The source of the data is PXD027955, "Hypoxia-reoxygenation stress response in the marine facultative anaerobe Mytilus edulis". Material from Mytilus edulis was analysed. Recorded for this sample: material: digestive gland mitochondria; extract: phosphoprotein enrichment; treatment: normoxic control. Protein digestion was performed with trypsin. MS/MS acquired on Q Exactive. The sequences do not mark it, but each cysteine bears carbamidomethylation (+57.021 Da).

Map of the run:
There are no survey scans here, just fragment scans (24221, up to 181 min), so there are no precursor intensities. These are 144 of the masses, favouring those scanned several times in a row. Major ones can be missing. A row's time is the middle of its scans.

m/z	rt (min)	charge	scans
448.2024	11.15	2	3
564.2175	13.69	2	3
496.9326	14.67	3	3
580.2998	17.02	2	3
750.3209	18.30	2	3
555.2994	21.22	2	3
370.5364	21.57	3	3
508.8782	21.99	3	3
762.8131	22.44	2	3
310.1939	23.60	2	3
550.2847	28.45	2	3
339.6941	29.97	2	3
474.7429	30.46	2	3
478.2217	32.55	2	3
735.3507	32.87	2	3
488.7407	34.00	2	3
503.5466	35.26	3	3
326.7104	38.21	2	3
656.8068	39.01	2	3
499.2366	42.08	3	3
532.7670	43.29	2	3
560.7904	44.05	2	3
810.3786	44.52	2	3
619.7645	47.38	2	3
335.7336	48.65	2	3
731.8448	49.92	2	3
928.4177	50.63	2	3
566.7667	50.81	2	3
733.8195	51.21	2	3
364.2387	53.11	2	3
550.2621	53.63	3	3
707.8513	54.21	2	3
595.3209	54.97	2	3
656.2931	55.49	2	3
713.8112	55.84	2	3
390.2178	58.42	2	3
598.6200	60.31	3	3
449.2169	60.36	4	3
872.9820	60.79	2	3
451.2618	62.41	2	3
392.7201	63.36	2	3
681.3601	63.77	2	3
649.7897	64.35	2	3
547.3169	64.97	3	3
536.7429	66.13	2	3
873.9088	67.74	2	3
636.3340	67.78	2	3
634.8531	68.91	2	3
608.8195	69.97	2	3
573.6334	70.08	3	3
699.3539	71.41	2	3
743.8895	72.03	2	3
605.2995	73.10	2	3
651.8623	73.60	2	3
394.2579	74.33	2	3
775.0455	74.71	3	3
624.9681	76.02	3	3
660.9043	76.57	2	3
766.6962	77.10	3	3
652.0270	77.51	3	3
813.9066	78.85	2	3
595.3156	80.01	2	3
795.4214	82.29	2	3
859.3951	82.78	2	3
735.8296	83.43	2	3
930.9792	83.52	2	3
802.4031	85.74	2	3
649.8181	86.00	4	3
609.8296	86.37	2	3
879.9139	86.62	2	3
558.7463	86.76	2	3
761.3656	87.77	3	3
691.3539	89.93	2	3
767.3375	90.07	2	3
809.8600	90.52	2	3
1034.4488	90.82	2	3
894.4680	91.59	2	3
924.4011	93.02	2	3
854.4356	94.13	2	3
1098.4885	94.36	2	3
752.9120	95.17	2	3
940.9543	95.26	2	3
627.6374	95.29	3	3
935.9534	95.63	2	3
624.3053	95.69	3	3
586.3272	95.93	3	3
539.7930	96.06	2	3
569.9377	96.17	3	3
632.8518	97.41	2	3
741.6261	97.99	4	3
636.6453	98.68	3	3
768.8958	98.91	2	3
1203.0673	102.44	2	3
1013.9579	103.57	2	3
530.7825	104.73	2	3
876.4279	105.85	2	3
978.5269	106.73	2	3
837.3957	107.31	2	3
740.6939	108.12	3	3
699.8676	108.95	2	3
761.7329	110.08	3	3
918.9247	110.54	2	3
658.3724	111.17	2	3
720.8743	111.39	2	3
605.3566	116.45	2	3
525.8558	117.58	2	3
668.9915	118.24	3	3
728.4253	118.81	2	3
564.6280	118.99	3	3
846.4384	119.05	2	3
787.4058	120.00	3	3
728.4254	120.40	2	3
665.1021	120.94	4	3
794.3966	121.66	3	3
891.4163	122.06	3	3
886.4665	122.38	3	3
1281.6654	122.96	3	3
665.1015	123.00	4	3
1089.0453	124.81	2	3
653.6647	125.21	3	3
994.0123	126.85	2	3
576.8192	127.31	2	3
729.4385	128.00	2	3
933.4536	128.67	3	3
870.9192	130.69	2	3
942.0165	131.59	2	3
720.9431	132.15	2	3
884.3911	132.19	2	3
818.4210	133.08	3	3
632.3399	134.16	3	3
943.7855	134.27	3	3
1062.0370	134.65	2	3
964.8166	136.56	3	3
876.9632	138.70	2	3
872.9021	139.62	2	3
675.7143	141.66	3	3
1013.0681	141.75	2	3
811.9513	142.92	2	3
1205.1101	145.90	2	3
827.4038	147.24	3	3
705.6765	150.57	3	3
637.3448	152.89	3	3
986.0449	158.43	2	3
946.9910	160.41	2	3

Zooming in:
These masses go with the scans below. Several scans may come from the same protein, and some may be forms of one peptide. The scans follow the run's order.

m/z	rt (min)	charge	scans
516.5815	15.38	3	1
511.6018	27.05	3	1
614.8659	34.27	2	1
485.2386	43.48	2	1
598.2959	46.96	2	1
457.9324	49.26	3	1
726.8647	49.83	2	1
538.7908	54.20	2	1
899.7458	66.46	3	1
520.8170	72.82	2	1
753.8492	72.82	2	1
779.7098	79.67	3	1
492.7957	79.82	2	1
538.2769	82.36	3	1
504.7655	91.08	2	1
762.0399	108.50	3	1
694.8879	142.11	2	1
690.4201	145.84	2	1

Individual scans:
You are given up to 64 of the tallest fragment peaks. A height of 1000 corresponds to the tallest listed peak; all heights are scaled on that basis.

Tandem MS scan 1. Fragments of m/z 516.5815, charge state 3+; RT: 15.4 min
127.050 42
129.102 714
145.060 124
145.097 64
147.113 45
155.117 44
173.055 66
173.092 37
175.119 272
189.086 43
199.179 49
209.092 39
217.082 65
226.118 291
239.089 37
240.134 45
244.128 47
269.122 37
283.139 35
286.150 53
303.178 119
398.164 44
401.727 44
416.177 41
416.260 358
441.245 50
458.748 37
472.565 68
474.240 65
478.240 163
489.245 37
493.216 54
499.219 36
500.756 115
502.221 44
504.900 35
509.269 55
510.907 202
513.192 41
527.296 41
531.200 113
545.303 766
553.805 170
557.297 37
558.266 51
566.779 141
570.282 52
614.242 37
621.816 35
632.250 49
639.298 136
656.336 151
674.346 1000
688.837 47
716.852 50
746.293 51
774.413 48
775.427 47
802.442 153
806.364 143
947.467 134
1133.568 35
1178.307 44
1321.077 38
ID: DGDKDTNKEELQR
Assignment confidence: 0.99
From: Adenosine kinase (MEDL_45306, A0A8S3TLZ7)
Annotation: y1 at 175.12, y2 at 303.18, y3 at 416.26, y4 at 545.30, y5 at 674.35, y6 at 802.44, y6++ at 401.73, y7++ at 458.75, y8++ at 509.27, y9++ at 566.78, y12++ at 716.85, y12+++ at 478.24, b2 at 173.06, b4 at 416.18, b5 at 531.20, b6 at 632.25, b7 at 746.29, b9++ at 502.22, y2-NH3 at 286.15, y4-H2O at 527.30, y5-H2O at 656.34, y8-NH3++ at 500.76, y9-NH3++ at 558.27, y10-H2O++ at 621.82, b4-H2O at 398.16, b5-H2O at 513.19, b6-H2O at 614.24, b9-H2O++ at 493.22, a2 at 145.06, p-NH3+++ at 510.91, int DT-CO at 189.09, int DT at 217.08, int DK at 244.13

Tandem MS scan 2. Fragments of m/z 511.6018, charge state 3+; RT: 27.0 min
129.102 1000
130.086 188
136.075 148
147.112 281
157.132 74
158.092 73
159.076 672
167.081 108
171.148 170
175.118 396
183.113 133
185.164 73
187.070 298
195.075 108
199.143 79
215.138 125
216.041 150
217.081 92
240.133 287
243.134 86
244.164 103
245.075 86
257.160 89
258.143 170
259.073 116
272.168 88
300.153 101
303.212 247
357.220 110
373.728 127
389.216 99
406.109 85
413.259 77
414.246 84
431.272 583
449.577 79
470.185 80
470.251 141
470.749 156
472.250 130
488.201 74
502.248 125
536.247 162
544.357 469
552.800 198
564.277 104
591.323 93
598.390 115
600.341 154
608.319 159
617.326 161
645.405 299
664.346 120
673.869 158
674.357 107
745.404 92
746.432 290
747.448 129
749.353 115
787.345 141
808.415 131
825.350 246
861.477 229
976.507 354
ID: DALEKDDTTIQKR
Assignment confidence: 0.99
From: Cytochrome P450 (MEDL_14153, A0A8S3QR26)
Annotation: y1 at 175.12, y2 at 303.21, y3 at 431.27, y4 at 544.36, y5 at 645.41, y6++ at 373.73, y7 at 861.48, y8 at 976.51, y9++ at 552.80, y10++ at 617.33, y11++ at 673.87, y11+++ at 449.58, b2 at 187.07, b3 at 300.15, b7 at 787.35, y1-NH3 at 158.09, y3-H2O at 413.26, y3-NH3 at 414.25, y10-H2O++ at 608.32, a2 at 159.08, int TI at 215.14, int DT at 217.08, int EK-H2O at 240.13, int LE at 243.13, int QK at 257.16, int EK at 258.14, int EKDD at 488.20

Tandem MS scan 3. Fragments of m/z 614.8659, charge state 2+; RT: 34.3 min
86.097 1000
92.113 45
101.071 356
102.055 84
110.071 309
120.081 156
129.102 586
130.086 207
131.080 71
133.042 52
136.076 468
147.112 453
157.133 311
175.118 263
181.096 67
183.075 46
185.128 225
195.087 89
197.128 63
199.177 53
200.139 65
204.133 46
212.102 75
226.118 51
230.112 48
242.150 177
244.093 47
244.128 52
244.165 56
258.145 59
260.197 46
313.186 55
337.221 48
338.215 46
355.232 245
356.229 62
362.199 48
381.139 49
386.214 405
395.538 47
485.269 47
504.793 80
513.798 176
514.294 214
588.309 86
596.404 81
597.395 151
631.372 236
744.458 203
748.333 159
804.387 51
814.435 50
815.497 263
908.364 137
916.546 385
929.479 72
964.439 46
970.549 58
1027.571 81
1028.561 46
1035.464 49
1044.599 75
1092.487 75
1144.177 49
ID: LAQTAINKLEK
Assignment confidence: 0.99
From: Cytochrome P450 (MEDL_14153, A0A8S3QR26)
Annotation: y1 at 147.11, y5 at 631.37, y6 at 744.46, y7 at 815.50, y8 at 916.55, y9 at 1044.60, b2 at 185.13, b3 at 313.19, b5 at 485.27, y1-H2O at 129.10, y1-NH3 at 130.09, y2-H2O at 258.15, y9-NH3 at 1027.57, y9-H2O++ at 513.80, y9-NH3++ at 514.29, a2 at 157.13, int QT-H2O at 212.10, int QT at 230.11, int INK at 356.23, immonium L/I at 86.10, immonium Q at 101.07, immonium E at 102.06

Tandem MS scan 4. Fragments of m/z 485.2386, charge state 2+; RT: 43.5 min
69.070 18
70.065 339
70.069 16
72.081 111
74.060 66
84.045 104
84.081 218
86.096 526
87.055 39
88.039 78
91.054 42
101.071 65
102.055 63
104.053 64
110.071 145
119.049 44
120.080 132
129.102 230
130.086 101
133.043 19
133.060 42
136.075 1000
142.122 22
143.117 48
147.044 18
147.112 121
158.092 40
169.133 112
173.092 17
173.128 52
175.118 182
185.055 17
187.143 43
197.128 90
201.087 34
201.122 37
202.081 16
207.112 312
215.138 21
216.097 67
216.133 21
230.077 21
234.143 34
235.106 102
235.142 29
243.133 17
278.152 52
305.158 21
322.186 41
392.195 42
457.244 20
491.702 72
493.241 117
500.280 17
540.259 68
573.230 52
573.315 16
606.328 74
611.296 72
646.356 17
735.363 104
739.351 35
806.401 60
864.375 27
ID: YAEITNMK
Assignment confidence: 0.99
From: Anoctamin (MEDL_32755, A0A8S3SME7)
Annotation: y1 at 147.11, y2 at 278.15, y3 at 392.20, y4 at 493.24, y5 at 606.33, y6 at 735.36, y7 at 806.40, b2 at 235.11, y1-H2O at 129.10, y1-NH3 at 130.09, a2 at 207.11, int AE-CO at 173.09, int IT-CO at 187.14, int IT-H2O at 197.13, int AE at 201.09, int IT at 215.14, int TN at 216.10, int EI at 243.13, immonium T at 74.06, immonium E-H2O at 84.05, immonium K-NH3 at 84.08, immonium L/I at 86.10, immonium N at 87.06, immonium E at 102.06, immonium M at 104.05, immonium Y at 136.08

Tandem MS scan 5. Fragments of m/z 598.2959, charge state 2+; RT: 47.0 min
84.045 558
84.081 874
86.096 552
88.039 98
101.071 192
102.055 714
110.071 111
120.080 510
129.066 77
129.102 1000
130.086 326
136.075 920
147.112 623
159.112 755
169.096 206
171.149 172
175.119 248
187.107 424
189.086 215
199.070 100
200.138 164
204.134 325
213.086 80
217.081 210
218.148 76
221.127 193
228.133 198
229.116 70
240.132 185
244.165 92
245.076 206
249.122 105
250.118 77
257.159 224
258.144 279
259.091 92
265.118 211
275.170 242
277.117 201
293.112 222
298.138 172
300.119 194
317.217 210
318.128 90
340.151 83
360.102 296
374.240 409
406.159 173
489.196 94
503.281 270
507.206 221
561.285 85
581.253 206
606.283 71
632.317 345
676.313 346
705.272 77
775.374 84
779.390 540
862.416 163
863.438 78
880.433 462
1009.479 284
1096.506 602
ID: VSETFEEVQK
Assignment confidence: 0.99
From: TIM44 (MEDL_51466, A0A8S3U6B7)
Annotation: y1 at 147.11, y2 at 275.17, y3 at 374.24, y4 at 503.28, y5 at 632.32, y6 at 779.39, y7 at 880.43, y8 at 1009.48, y9 at 1096.51, b2 at 187.11, y1-H2O at 129.10, y1-NH3 at 130.09, y2-H2O at 257.16, y2-NH3 at 258.14, y7-H2O at 862.42, b2-H2O at 169.10, b3-H2O at 298.14, a2 at 159.11, int SET-H2O at 300.12, int SET at 318.13, int FEE at 406.16, int ETFE at 507.21, immonium E-H2O at 84.05, immonium K-NH3 at 84.08, immonium Q at 101.07, immonium E at 102.06, immonium F at 120.08

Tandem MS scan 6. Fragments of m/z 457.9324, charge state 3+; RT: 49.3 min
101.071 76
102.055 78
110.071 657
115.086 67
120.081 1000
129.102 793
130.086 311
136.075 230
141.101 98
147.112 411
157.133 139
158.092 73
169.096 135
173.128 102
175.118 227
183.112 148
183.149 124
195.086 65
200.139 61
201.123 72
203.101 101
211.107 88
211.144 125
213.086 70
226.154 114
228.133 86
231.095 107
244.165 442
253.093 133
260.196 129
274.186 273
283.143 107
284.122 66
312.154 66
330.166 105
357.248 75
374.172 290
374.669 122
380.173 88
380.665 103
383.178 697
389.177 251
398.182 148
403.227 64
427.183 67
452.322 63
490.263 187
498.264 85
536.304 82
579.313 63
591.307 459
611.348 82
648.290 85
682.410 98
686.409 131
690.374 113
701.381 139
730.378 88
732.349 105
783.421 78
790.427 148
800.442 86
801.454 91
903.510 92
ID: TEKPLLVTSEVR
Assignment confidence: 0.99
From: Adenosine kinase (MEDL_45306, A0A8S3TLZ7)
Annotation: y1 at 175.12, y2 at 274.19, y3 at 403.23, y4 at 490.26, y5 at 591.31, y6 at 690.37, b2 at 231.10, b6 at 682.41, y1-NH3 at 158.09, b2-H2O at 213.09, a2 at 203.10, immonium E at 102.06

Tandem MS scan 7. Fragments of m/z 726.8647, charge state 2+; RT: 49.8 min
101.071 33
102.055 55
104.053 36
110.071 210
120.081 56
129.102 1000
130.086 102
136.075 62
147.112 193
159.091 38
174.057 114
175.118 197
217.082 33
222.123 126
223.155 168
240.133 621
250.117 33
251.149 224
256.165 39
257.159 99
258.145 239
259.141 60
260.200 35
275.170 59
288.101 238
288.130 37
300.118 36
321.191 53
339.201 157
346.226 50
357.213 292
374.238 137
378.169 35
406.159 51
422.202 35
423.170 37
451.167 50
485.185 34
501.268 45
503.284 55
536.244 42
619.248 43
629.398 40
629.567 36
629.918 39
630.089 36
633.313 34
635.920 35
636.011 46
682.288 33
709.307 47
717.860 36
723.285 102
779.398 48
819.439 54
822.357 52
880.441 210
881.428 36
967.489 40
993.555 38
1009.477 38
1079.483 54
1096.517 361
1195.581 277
Against scan 5, this peptide measures about 257.14 Da heavier. Recurring here: scan 5's y1, y2, y3, y4, y6, y7, y8 and y9.
ID: EKVSETFEEVQK
Assignment confidence: 0.99
From: TIM44 (MEDL_51466, A0A8S3U6B7)
Annotation: y1 at 147.11, y2 at 275.17, y3 at 374.24, y4 at 503.28, y6 at 779.40, y7 at 880.44, y8 at 1009.48, y9 at 1096.52, y10 at 1195.58, b2 at 258.15, b3 at 357.21, b9 at 1079.48, y1-H2O at 129.10, y1-NH3 at 130.09, y2-H2O at 257.16, b2-H2O at 240.13, b3-H2O at 339.20, a1 at 102.06, p-H2O++ at 717.86, int SE at 217.08, int FEE at 406.16, immonium Q at 101.07, immonium F at 120.08

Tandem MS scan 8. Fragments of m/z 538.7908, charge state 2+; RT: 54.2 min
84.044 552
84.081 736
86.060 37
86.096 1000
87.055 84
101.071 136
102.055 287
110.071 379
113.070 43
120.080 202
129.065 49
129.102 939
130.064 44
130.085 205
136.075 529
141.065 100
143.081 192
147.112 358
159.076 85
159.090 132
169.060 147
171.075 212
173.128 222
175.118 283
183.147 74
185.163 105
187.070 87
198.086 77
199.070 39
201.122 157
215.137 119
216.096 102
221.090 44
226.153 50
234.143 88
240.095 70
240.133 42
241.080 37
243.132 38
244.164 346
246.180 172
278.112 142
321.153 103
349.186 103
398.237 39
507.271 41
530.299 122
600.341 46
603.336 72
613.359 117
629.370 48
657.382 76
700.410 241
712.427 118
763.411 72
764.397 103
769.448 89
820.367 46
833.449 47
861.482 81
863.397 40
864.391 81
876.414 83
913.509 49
ID: YGGVAVLQNR
Assignment confidence: 0.90
From: AIFM1 (MEDL_23187, A0A8S3RK85)
Annotation: y1 at 175.12, y4 at 530.30, y5 at 629.37, y6 at 700.41, y9 at 913.51, b2 at 221.09, b3 at 278.11, immonium Q-NH3 at 84.04, immonium L/I at 86.10, immonium N at 87.06, immonium Q at 101.07, immonium Y at 136.08

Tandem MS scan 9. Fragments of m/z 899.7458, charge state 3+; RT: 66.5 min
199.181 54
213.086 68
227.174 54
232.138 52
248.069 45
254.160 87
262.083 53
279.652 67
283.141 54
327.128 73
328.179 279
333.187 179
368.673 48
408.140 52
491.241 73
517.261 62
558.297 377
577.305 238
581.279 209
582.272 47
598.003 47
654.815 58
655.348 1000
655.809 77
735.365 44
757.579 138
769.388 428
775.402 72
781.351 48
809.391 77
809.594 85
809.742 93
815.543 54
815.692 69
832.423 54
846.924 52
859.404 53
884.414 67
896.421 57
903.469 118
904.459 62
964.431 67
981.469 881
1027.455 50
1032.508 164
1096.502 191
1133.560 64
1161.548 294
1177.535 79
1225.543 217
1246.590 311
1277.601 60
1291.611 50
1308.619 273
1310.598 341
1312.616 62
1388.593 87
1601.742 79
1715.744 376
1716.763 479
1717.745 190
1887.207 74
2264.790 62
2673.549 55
ID: not identified

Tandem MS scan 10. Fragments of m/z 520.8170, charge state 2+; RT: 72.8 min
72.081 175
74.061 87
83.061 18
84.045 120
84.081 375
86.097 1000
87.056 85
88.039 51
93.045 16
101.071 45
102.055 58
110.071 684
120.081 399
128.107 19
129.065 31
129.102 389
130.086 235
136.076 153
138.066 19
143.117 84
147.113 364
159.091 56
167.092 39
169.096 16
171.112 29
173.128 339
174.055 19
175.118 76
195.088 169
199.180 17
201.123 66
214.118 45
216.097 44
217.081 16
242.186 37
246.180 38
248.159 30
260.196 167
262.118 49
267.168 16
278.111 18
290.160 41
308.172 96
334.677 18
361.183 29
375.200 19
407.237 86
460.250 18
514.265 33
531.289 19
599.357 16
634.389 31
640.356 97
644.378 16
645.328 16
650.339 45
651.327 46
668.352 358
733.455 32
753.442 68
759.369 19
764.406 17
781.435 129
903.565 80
ID: HGLVNFIIK
Assignment confidence: 0.99
From: Adenosine kinase (MEDL_45306, A0A8S3TLZ7)
Annotation: y1 at 147.11, y2 at 260.20, y5 at 634.39, y6 at 733.46, y8 at 903.57, b2 at 195.09, b3 at 308.17, b4 at 407.24, b6 at 668.35, b6++ at 334.68, b7 at 781.44, y1-H2O at 129.10, y1-NH3 at 130.09, y2-H2O at 242.19, b3-H2O at 290.16, b6-H2O at 650.34, b6-NH3 at 651.33, b7-NH3 at 764.41, a2 at 167.09, a6 at 640.36, a7 at 753.44, int GL-CO at 143.12, int GL at 171.11, int VN at 214.12, int NF at 262.12, int NFI at 375.20, immonium V at 72.08, immonium K-NH3 at 84.08, immonium L/I at 86.10, immonium N at 87.06, immonium H at 110.07, immonium F at 120.08

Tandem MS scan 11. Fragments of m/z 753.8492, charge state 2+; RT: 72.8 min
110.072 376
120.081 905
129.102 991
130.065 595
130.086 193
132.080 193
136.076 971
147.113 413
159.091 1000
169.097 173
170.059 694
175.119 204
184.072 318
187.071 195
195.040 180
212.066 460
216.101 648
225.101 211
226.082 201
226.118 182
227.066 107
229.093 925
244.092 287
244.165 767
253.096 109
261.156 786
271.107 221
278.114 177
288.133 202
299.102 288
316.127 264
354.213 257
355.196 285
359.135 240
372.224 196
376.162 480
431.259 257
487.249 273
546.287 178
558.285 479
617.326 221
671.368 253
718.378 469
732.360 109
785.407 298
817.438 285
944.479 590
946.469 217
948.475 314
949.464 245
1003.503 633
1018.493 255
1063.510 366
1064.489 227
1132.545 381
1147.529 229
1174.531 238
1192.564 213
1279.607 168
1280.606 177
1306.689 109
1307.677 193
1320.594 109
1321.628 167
ID: WEQDYNLADQPK
Assignment confidence: 0.99
From: Anoctamin (MEDL_32755, A0A8S3SME7)
Annotation: y1 at 147.11, y2 at 244.17, y3 at 372.22, y4 at 487.25, y5 at 558.29, y6 at 671.37, y7 at 785.41, y8 at 948.48, y9 at 1063.51, y11 at 1320.59, b2 at 316.13, y1-H2O at 129.10, y1-NH3 at 130.09, y3-H2O at 354.21, y3-NH3 at 355.20, y10-NH3 at 1174.53, a2 at 288.13, immonium Y at 136.08, immonium W at 159.09

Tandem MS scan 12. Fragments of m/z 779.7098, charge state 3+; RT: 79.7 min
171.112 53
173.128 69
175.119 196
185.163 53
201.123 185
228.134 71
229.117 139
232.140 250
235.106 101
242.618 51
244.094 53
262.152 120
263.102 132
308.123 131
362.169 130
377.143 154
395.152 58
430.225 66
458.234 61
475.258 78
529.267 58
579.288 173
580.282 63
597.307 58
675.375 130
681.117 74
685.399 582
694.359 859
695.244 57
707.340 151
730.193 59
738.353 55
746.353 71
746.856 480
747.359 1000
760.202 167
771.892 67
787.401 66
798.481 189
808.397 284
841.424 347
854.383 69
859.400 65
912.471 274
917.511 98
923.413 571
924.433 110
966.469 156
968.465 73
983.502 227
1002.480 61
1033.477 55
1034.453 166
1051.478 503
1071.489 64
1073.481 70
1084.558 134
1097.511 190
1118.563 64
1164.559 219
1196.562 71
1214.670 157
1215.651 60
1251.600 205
ID: IGVSNM(ox)VNNGSYTAAFPLHDGR isolated at M+1
Assignment confidence: 0.80
Alternative assignments: IGVSNM(ox)VNN(deam)GSYTAAFPLHDGR (confidence 0.10)
The extra dalton could be deamidation or an isotope peak.
From: Anoctamin (MEDL_32755, A0A8S3SME7)
Annotation under the best match: y1 at 175.12, y2 at 232.14, y4++ at 242.62, y5 at 597.31, y6 at 694.36, y7 at 841.42, y8 at 912.47, y9 at 983.50, y10 at 1084.56, b2 at 171.11, b10 at 1002.48, y5-H2O at 579.29, y5-NH3 at 580.28, y9-NH3 at 966.47, y17-H2O++ at 924.43, b11-H2O at 1071.49, int GSY at 308.12

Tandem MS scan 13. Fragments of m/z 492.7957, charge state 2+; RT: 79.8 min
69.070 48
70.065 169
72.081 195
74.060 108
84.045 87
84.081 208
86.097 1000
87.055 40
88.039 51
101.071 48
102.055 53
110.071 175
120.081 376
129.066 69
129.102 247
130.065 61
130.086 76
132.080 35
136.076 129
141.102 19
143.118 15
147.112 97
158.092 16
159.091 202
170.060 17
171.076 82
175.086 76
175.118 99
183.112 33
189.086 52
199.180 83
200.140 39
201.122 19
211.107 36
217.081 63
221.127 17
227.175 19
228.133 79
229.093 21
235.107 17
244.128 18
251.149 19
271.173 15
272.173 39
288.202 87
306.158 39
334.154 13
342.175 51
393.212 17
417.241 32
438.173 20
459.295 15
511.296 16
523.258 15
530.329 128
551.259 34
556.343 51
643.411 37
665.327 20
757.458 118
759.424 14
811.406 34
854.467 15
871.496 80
ID: LNNIIEIR
Assignment confidence: 0.65
Alternative assignments: INNIIEIR (confidence 0.30)
Mass alone cannot separate the I and L versions.
From: Anoctamin (MEDL_32755, A0A8S3SME7)
Annotation under the best match: y1 at 175.12, y2 at 288.20, y3 at 417.24, y4 at 530.33, y5 at 643.41, y6 at 757.46, y7 at 871.50, b2 at 228.13, b3 at 342.18, y1-NH3 at 158.09, y2-NH3 at 271.17, y7-NH3 at 854.47, b2-NH3 at 211.11, a2 at 200.14, immonium E-H2O at 84.05, immonium L/I at 86.10, immonium N at 87.06, immonium E at 102.06

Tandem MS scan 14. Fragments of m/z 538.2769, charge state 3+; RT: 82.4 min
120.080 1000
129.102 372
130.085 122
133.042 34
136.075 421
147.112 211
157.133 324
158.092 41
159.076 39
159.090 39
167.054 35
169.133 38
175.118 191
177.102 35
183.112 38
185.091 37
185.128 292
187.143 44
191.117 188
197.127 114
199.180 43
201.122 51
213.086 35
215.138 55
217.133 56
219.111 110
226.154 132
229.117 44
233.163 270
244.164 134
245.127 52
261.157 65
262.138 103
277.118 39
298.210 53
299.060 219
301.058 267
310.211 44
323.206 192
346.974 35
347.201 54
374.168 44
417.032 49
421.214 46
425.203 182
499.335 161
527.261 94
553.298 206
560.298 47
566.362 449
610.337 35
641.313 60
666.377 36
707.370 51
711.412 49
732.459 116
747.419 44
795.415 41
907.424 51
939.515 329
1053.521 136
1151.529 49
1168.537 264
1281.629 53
ID: IAFLDNGSEIKYDK
Assignment confidence: 0.99
From: AIFM1 (MEDL_23187, A0A8S3RK85)
Annotation: y1 at 147.11, y2 at 262.14, y3 at 425.20, y4 at 553.30, y5 at 666.38, y6 at 795.42, y9 at 1053.52, y9++ at 527.26, y10 at 1168.54, y11 at 1281.63, y11++ at 641.31, b2 at 185.13, b5 at 560.30, y1-H2O at 129.10, y1-NH3 at 130.09, y10-NH3 at 1151.53, a2 at 157.13, int AF-CO at 191.12, int LD-CO at 201.12, int AF at 219.11, int LD at 229.12, int FL-CO at 233.16, int FL at 261.16, immonium F at 120.08, immonium Y at 136.08

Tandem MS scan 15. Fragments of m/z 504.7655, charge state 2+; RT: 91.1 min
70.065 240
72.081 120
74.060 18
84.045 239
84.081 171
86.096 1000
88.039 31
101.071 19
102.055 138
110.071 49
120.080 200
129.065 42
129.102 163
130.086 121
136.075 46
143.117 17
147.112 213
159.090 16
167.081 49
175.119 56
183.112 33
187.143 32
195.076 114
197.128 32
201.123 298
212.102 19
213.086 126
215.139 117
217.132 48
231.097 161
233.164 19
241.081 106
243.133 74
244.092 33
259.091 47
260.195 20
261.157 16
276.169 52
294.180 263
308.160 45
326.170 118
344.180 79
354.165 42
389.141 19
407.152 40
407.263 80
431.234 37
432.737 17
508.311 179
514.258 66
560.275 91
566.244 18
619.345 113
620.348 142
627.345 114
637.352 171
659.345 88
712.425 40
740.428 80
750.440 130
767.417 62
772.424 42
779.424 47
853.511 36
ID: EELETLFK
Assignment confidence: 0.99
From: EF-hand domain-containing protein (MEDL_61897, A0A8S3UX55)
Annotation: y1 at 147.11, y2 at 294.18, y3 at 407.26, y4 at 508.31, y5 at 637.35, y6 at 750.44, b2 at 259.09, y1-H2O at 129.10, y1-NH3 at 130.09, y2-H2O at 276.17, y5-H2O at 619.35, y7-H2O++ at 431.23, b2-H2O at 241.08, b3-H2O at 354.17, a1 at 102.06, a2 at 231.10, a3 at 344.18, int TL-CO at 187.14, int TL-H2O at 197.13, int TL at 215.14, int LF-CO at 233.16, int EL at 243.13, int LF at 261.16, immonium T at 74.06, immonium E-H2O at 84.05, immonium K-NH3 at 84.08, immonium L/I at 86.10, immonium F at 120.08

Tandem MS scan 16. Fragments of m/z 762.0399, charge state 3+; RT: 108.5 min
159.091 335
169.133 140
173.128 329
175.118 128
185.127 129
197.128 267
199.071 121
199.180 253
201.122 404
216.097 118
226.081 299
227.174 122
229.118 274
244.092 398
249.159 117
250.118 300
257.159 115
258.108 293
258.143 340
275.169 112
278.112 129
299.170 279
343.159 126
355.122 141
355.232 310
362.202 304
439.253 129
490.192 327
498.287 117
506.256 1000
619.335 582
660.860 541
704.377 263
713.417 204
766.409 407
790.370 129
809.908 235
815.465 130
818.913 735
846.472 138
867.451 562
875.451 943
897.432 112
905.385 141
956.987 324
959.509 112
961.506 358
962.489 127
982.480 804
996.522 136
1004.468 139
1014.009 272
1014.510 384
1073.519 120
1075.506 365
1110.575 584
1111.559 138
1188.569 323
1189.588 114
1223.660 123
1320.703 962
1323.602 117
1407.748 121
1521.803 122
ID: GAENYLDNSPLKDTFLGSSQK
Assignment confidence: 0.99
From: Cytochrome P450 (MEDL_14153, A0A8S3QR26)
Annotation: y2 at 275.17, y3 at 362.20, y5 at 506.26, y6 at 619.34, y7 at 766.41, y8 at 867.45, y9 at 982.48, y10 at 1110.58, y11 at 1223.66, y12 at 1320.70, y12++ at 660.86, y13 at 1407.75, y13++ at 704.38, y14 at 1521.80, y15++ at 818.91, y16++ at 875.45, y17++ at 956.99, y18++ at 1014.01, b3 at 258.11, y2-H2O at 257.16, y2-NH3 at 258.14, y15-H2O++ at 809.91, b4-NH3 at 355.12, int LD-CO at 201.12, int SQ at 216.10, int EN-H2O at 226.08, int LD at 229.12, int EN at 244.09, int NY-CO at 250.12, int NY at 278.11, int LDN at 343.16, y18++ isotope at 1014.51

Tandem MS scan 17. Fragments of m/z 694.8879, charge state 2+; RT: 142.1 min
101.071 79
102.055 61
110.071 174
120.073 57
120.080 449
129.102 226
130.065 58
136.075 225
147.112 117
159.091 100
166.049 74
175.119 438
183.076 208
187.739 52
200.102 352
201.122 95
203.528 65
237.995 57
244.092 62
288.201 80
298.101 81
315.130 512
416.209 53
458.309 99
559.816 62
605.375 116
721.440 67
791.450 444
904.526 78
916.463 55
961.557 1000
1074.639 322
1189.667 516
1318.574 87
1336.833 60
ID: AQDIGIWFGILR
Assignment confidence: 0.99
From: Anoctamin (MEDL_32755, A0A8S3SME7)
Annotation: y1 at 175.12, y2 at 288.20, y4 at 458.31, y5 at 605.38, y6 at 791.45, y7 at 904.53, y8 at 961.56, y9 at 1074.64, y10 at 1189.67, b2 at 200.10, b3 at 315.13, b2-NH3 at 183.08, b3-NH3 at 298.10, int QD at 244.09, immonium Q at 101.07, immonium F at 120.08, immonium W at 159.09

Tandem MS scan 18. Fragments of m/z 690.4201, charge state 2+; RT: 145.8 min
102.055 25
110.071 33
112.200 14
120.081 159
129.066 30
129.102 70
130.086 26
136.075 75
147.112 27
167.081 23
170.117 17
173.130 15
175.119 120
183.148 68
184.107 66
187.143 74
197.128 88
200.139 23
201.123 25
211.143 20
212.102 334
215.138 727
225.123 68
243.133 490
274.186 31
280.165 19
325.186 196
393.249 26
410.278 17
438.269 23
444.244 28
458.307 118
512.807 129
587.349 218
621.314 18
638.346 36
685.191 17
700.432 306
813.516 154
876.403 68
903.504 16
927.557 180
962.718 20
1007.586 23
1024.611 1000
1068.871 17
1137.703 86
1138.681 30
ID: EIIPNILEAIVR
Assignment confidence: 0.99
From: TIM44 (MEDL_51466, A0A8S3U6B7)
Annotation: y1 at 175.12, y2 at 274.19, y4 at 458.31, y5 at 587.35, y6 at 700.43, y7 at 813.52, y8 at 927.56, y9 at 1024.61, y9++ at 512.81, y10 at 1137.70, b2 at 243.13, y9-NH3 at 1007.59, b2-H2O at 225.12, a1 at 102.06, a2 at 215.14, int IP-CO at 183.15, int PN-CO at 184.11, int IP at 211.14, int PN at 212.10, int IPN at 325.19, int IIPN at 438.27, int PNILEA at 638.35

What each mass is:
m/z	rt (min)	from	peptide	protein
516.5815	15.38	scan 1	DGDKDTNKEELQR	Adenosine kinase (A0A8S3TLZ7)
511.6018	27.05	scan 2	DALEKDDTTIQKR	Cytochrome P450 (A0A8S3QR26)
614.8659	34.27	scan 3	LAQTAINKLEK	Cytochrome P450 (A0A8S3QR26)
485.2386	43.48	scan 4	YAEITNMK	Anoctamin (A0A8S3SME7)
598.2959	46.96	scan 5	VSETFEEVQK	TIM44 (A0A8S3U6B7)
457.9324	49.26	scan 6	TEKPLLVTSEVR	Adenosine kinase (A0A8S3TLZ7)
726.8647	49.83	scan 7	EKVSETFEEVQK	TIM44 (A0A8S3U6B7)
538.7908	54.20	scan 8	YGGVAVLQNR	AIFM1 (A0A8S3RK85)
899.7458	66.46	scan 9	not assigned	-
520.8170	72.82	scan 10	HGLVNFIIK	Adenosine kinase (A0A8S3TLZ7)
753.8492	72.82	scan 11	WEQDYNLADQPK	Anoctamin (A0A8S3SME7)
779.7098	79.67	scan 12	IGVSNM(ox)VNNGSYTAAFPLHDGR isolated at M+1 (uncertain)	Anoctamin (A0A8S3SME7)
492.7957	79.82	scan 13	LNNIIEIR (I or L uncertain)	Anoctamin (A0A8S3SME7)
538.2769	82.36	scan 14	IAFLDNGSEIKYDK	AIFM1 (A0A8S3RK85)
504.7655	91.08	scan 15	EELETLFK	EF-hand domain-containing protein (A0A8S3UX55)
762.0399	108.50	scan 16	GAENYLDNSPLKDTFLGSSQK	Cytochrome P450 (A0A8S3QR26)
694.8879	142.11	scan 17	AQDIGIWFGILR	Anoctamin (A0A8S3SME7)
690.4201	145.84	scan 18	EIIPNILEAIVR	TIM44 (A0A8S3U6B7)

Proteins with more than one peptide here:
- Scans 1, 6 and 10: 3 peptides of Adenosine kinase (MEDL_45306, A0A8S3TLZ7). These scans cover residues 375-383, 412-423 and 477-489 of its 521 residues.
- Scans 2, 3 and 16: 3 peptides of Cytochrome P450 (MEDL_14153, A0A8S3QR26). These scans cover residues 83-114 and 231-243 of its 455 residues.
- Scans 4, 11, 12, 13 and 17: 5 peptides of Anoctamin (MEDL_32755, A0A8S3SME7). These scans cover residues 198-205, 295-316, 653-664, 697-704 and 722-733 of its 892 residues.
- Scans 5, 7 and 18: 3 peptides of TIM44 (MEDL_51466, A0A8S3U6B7). These scans cover residues 140-151 and 361-372 of its 389 residues.
- Scans 8 and 14: 2 peptides of AIFM1 (MEDL_23187, A0A8S3RK85). These scans cover residues 218-227 and 238-251 of its 344 residues.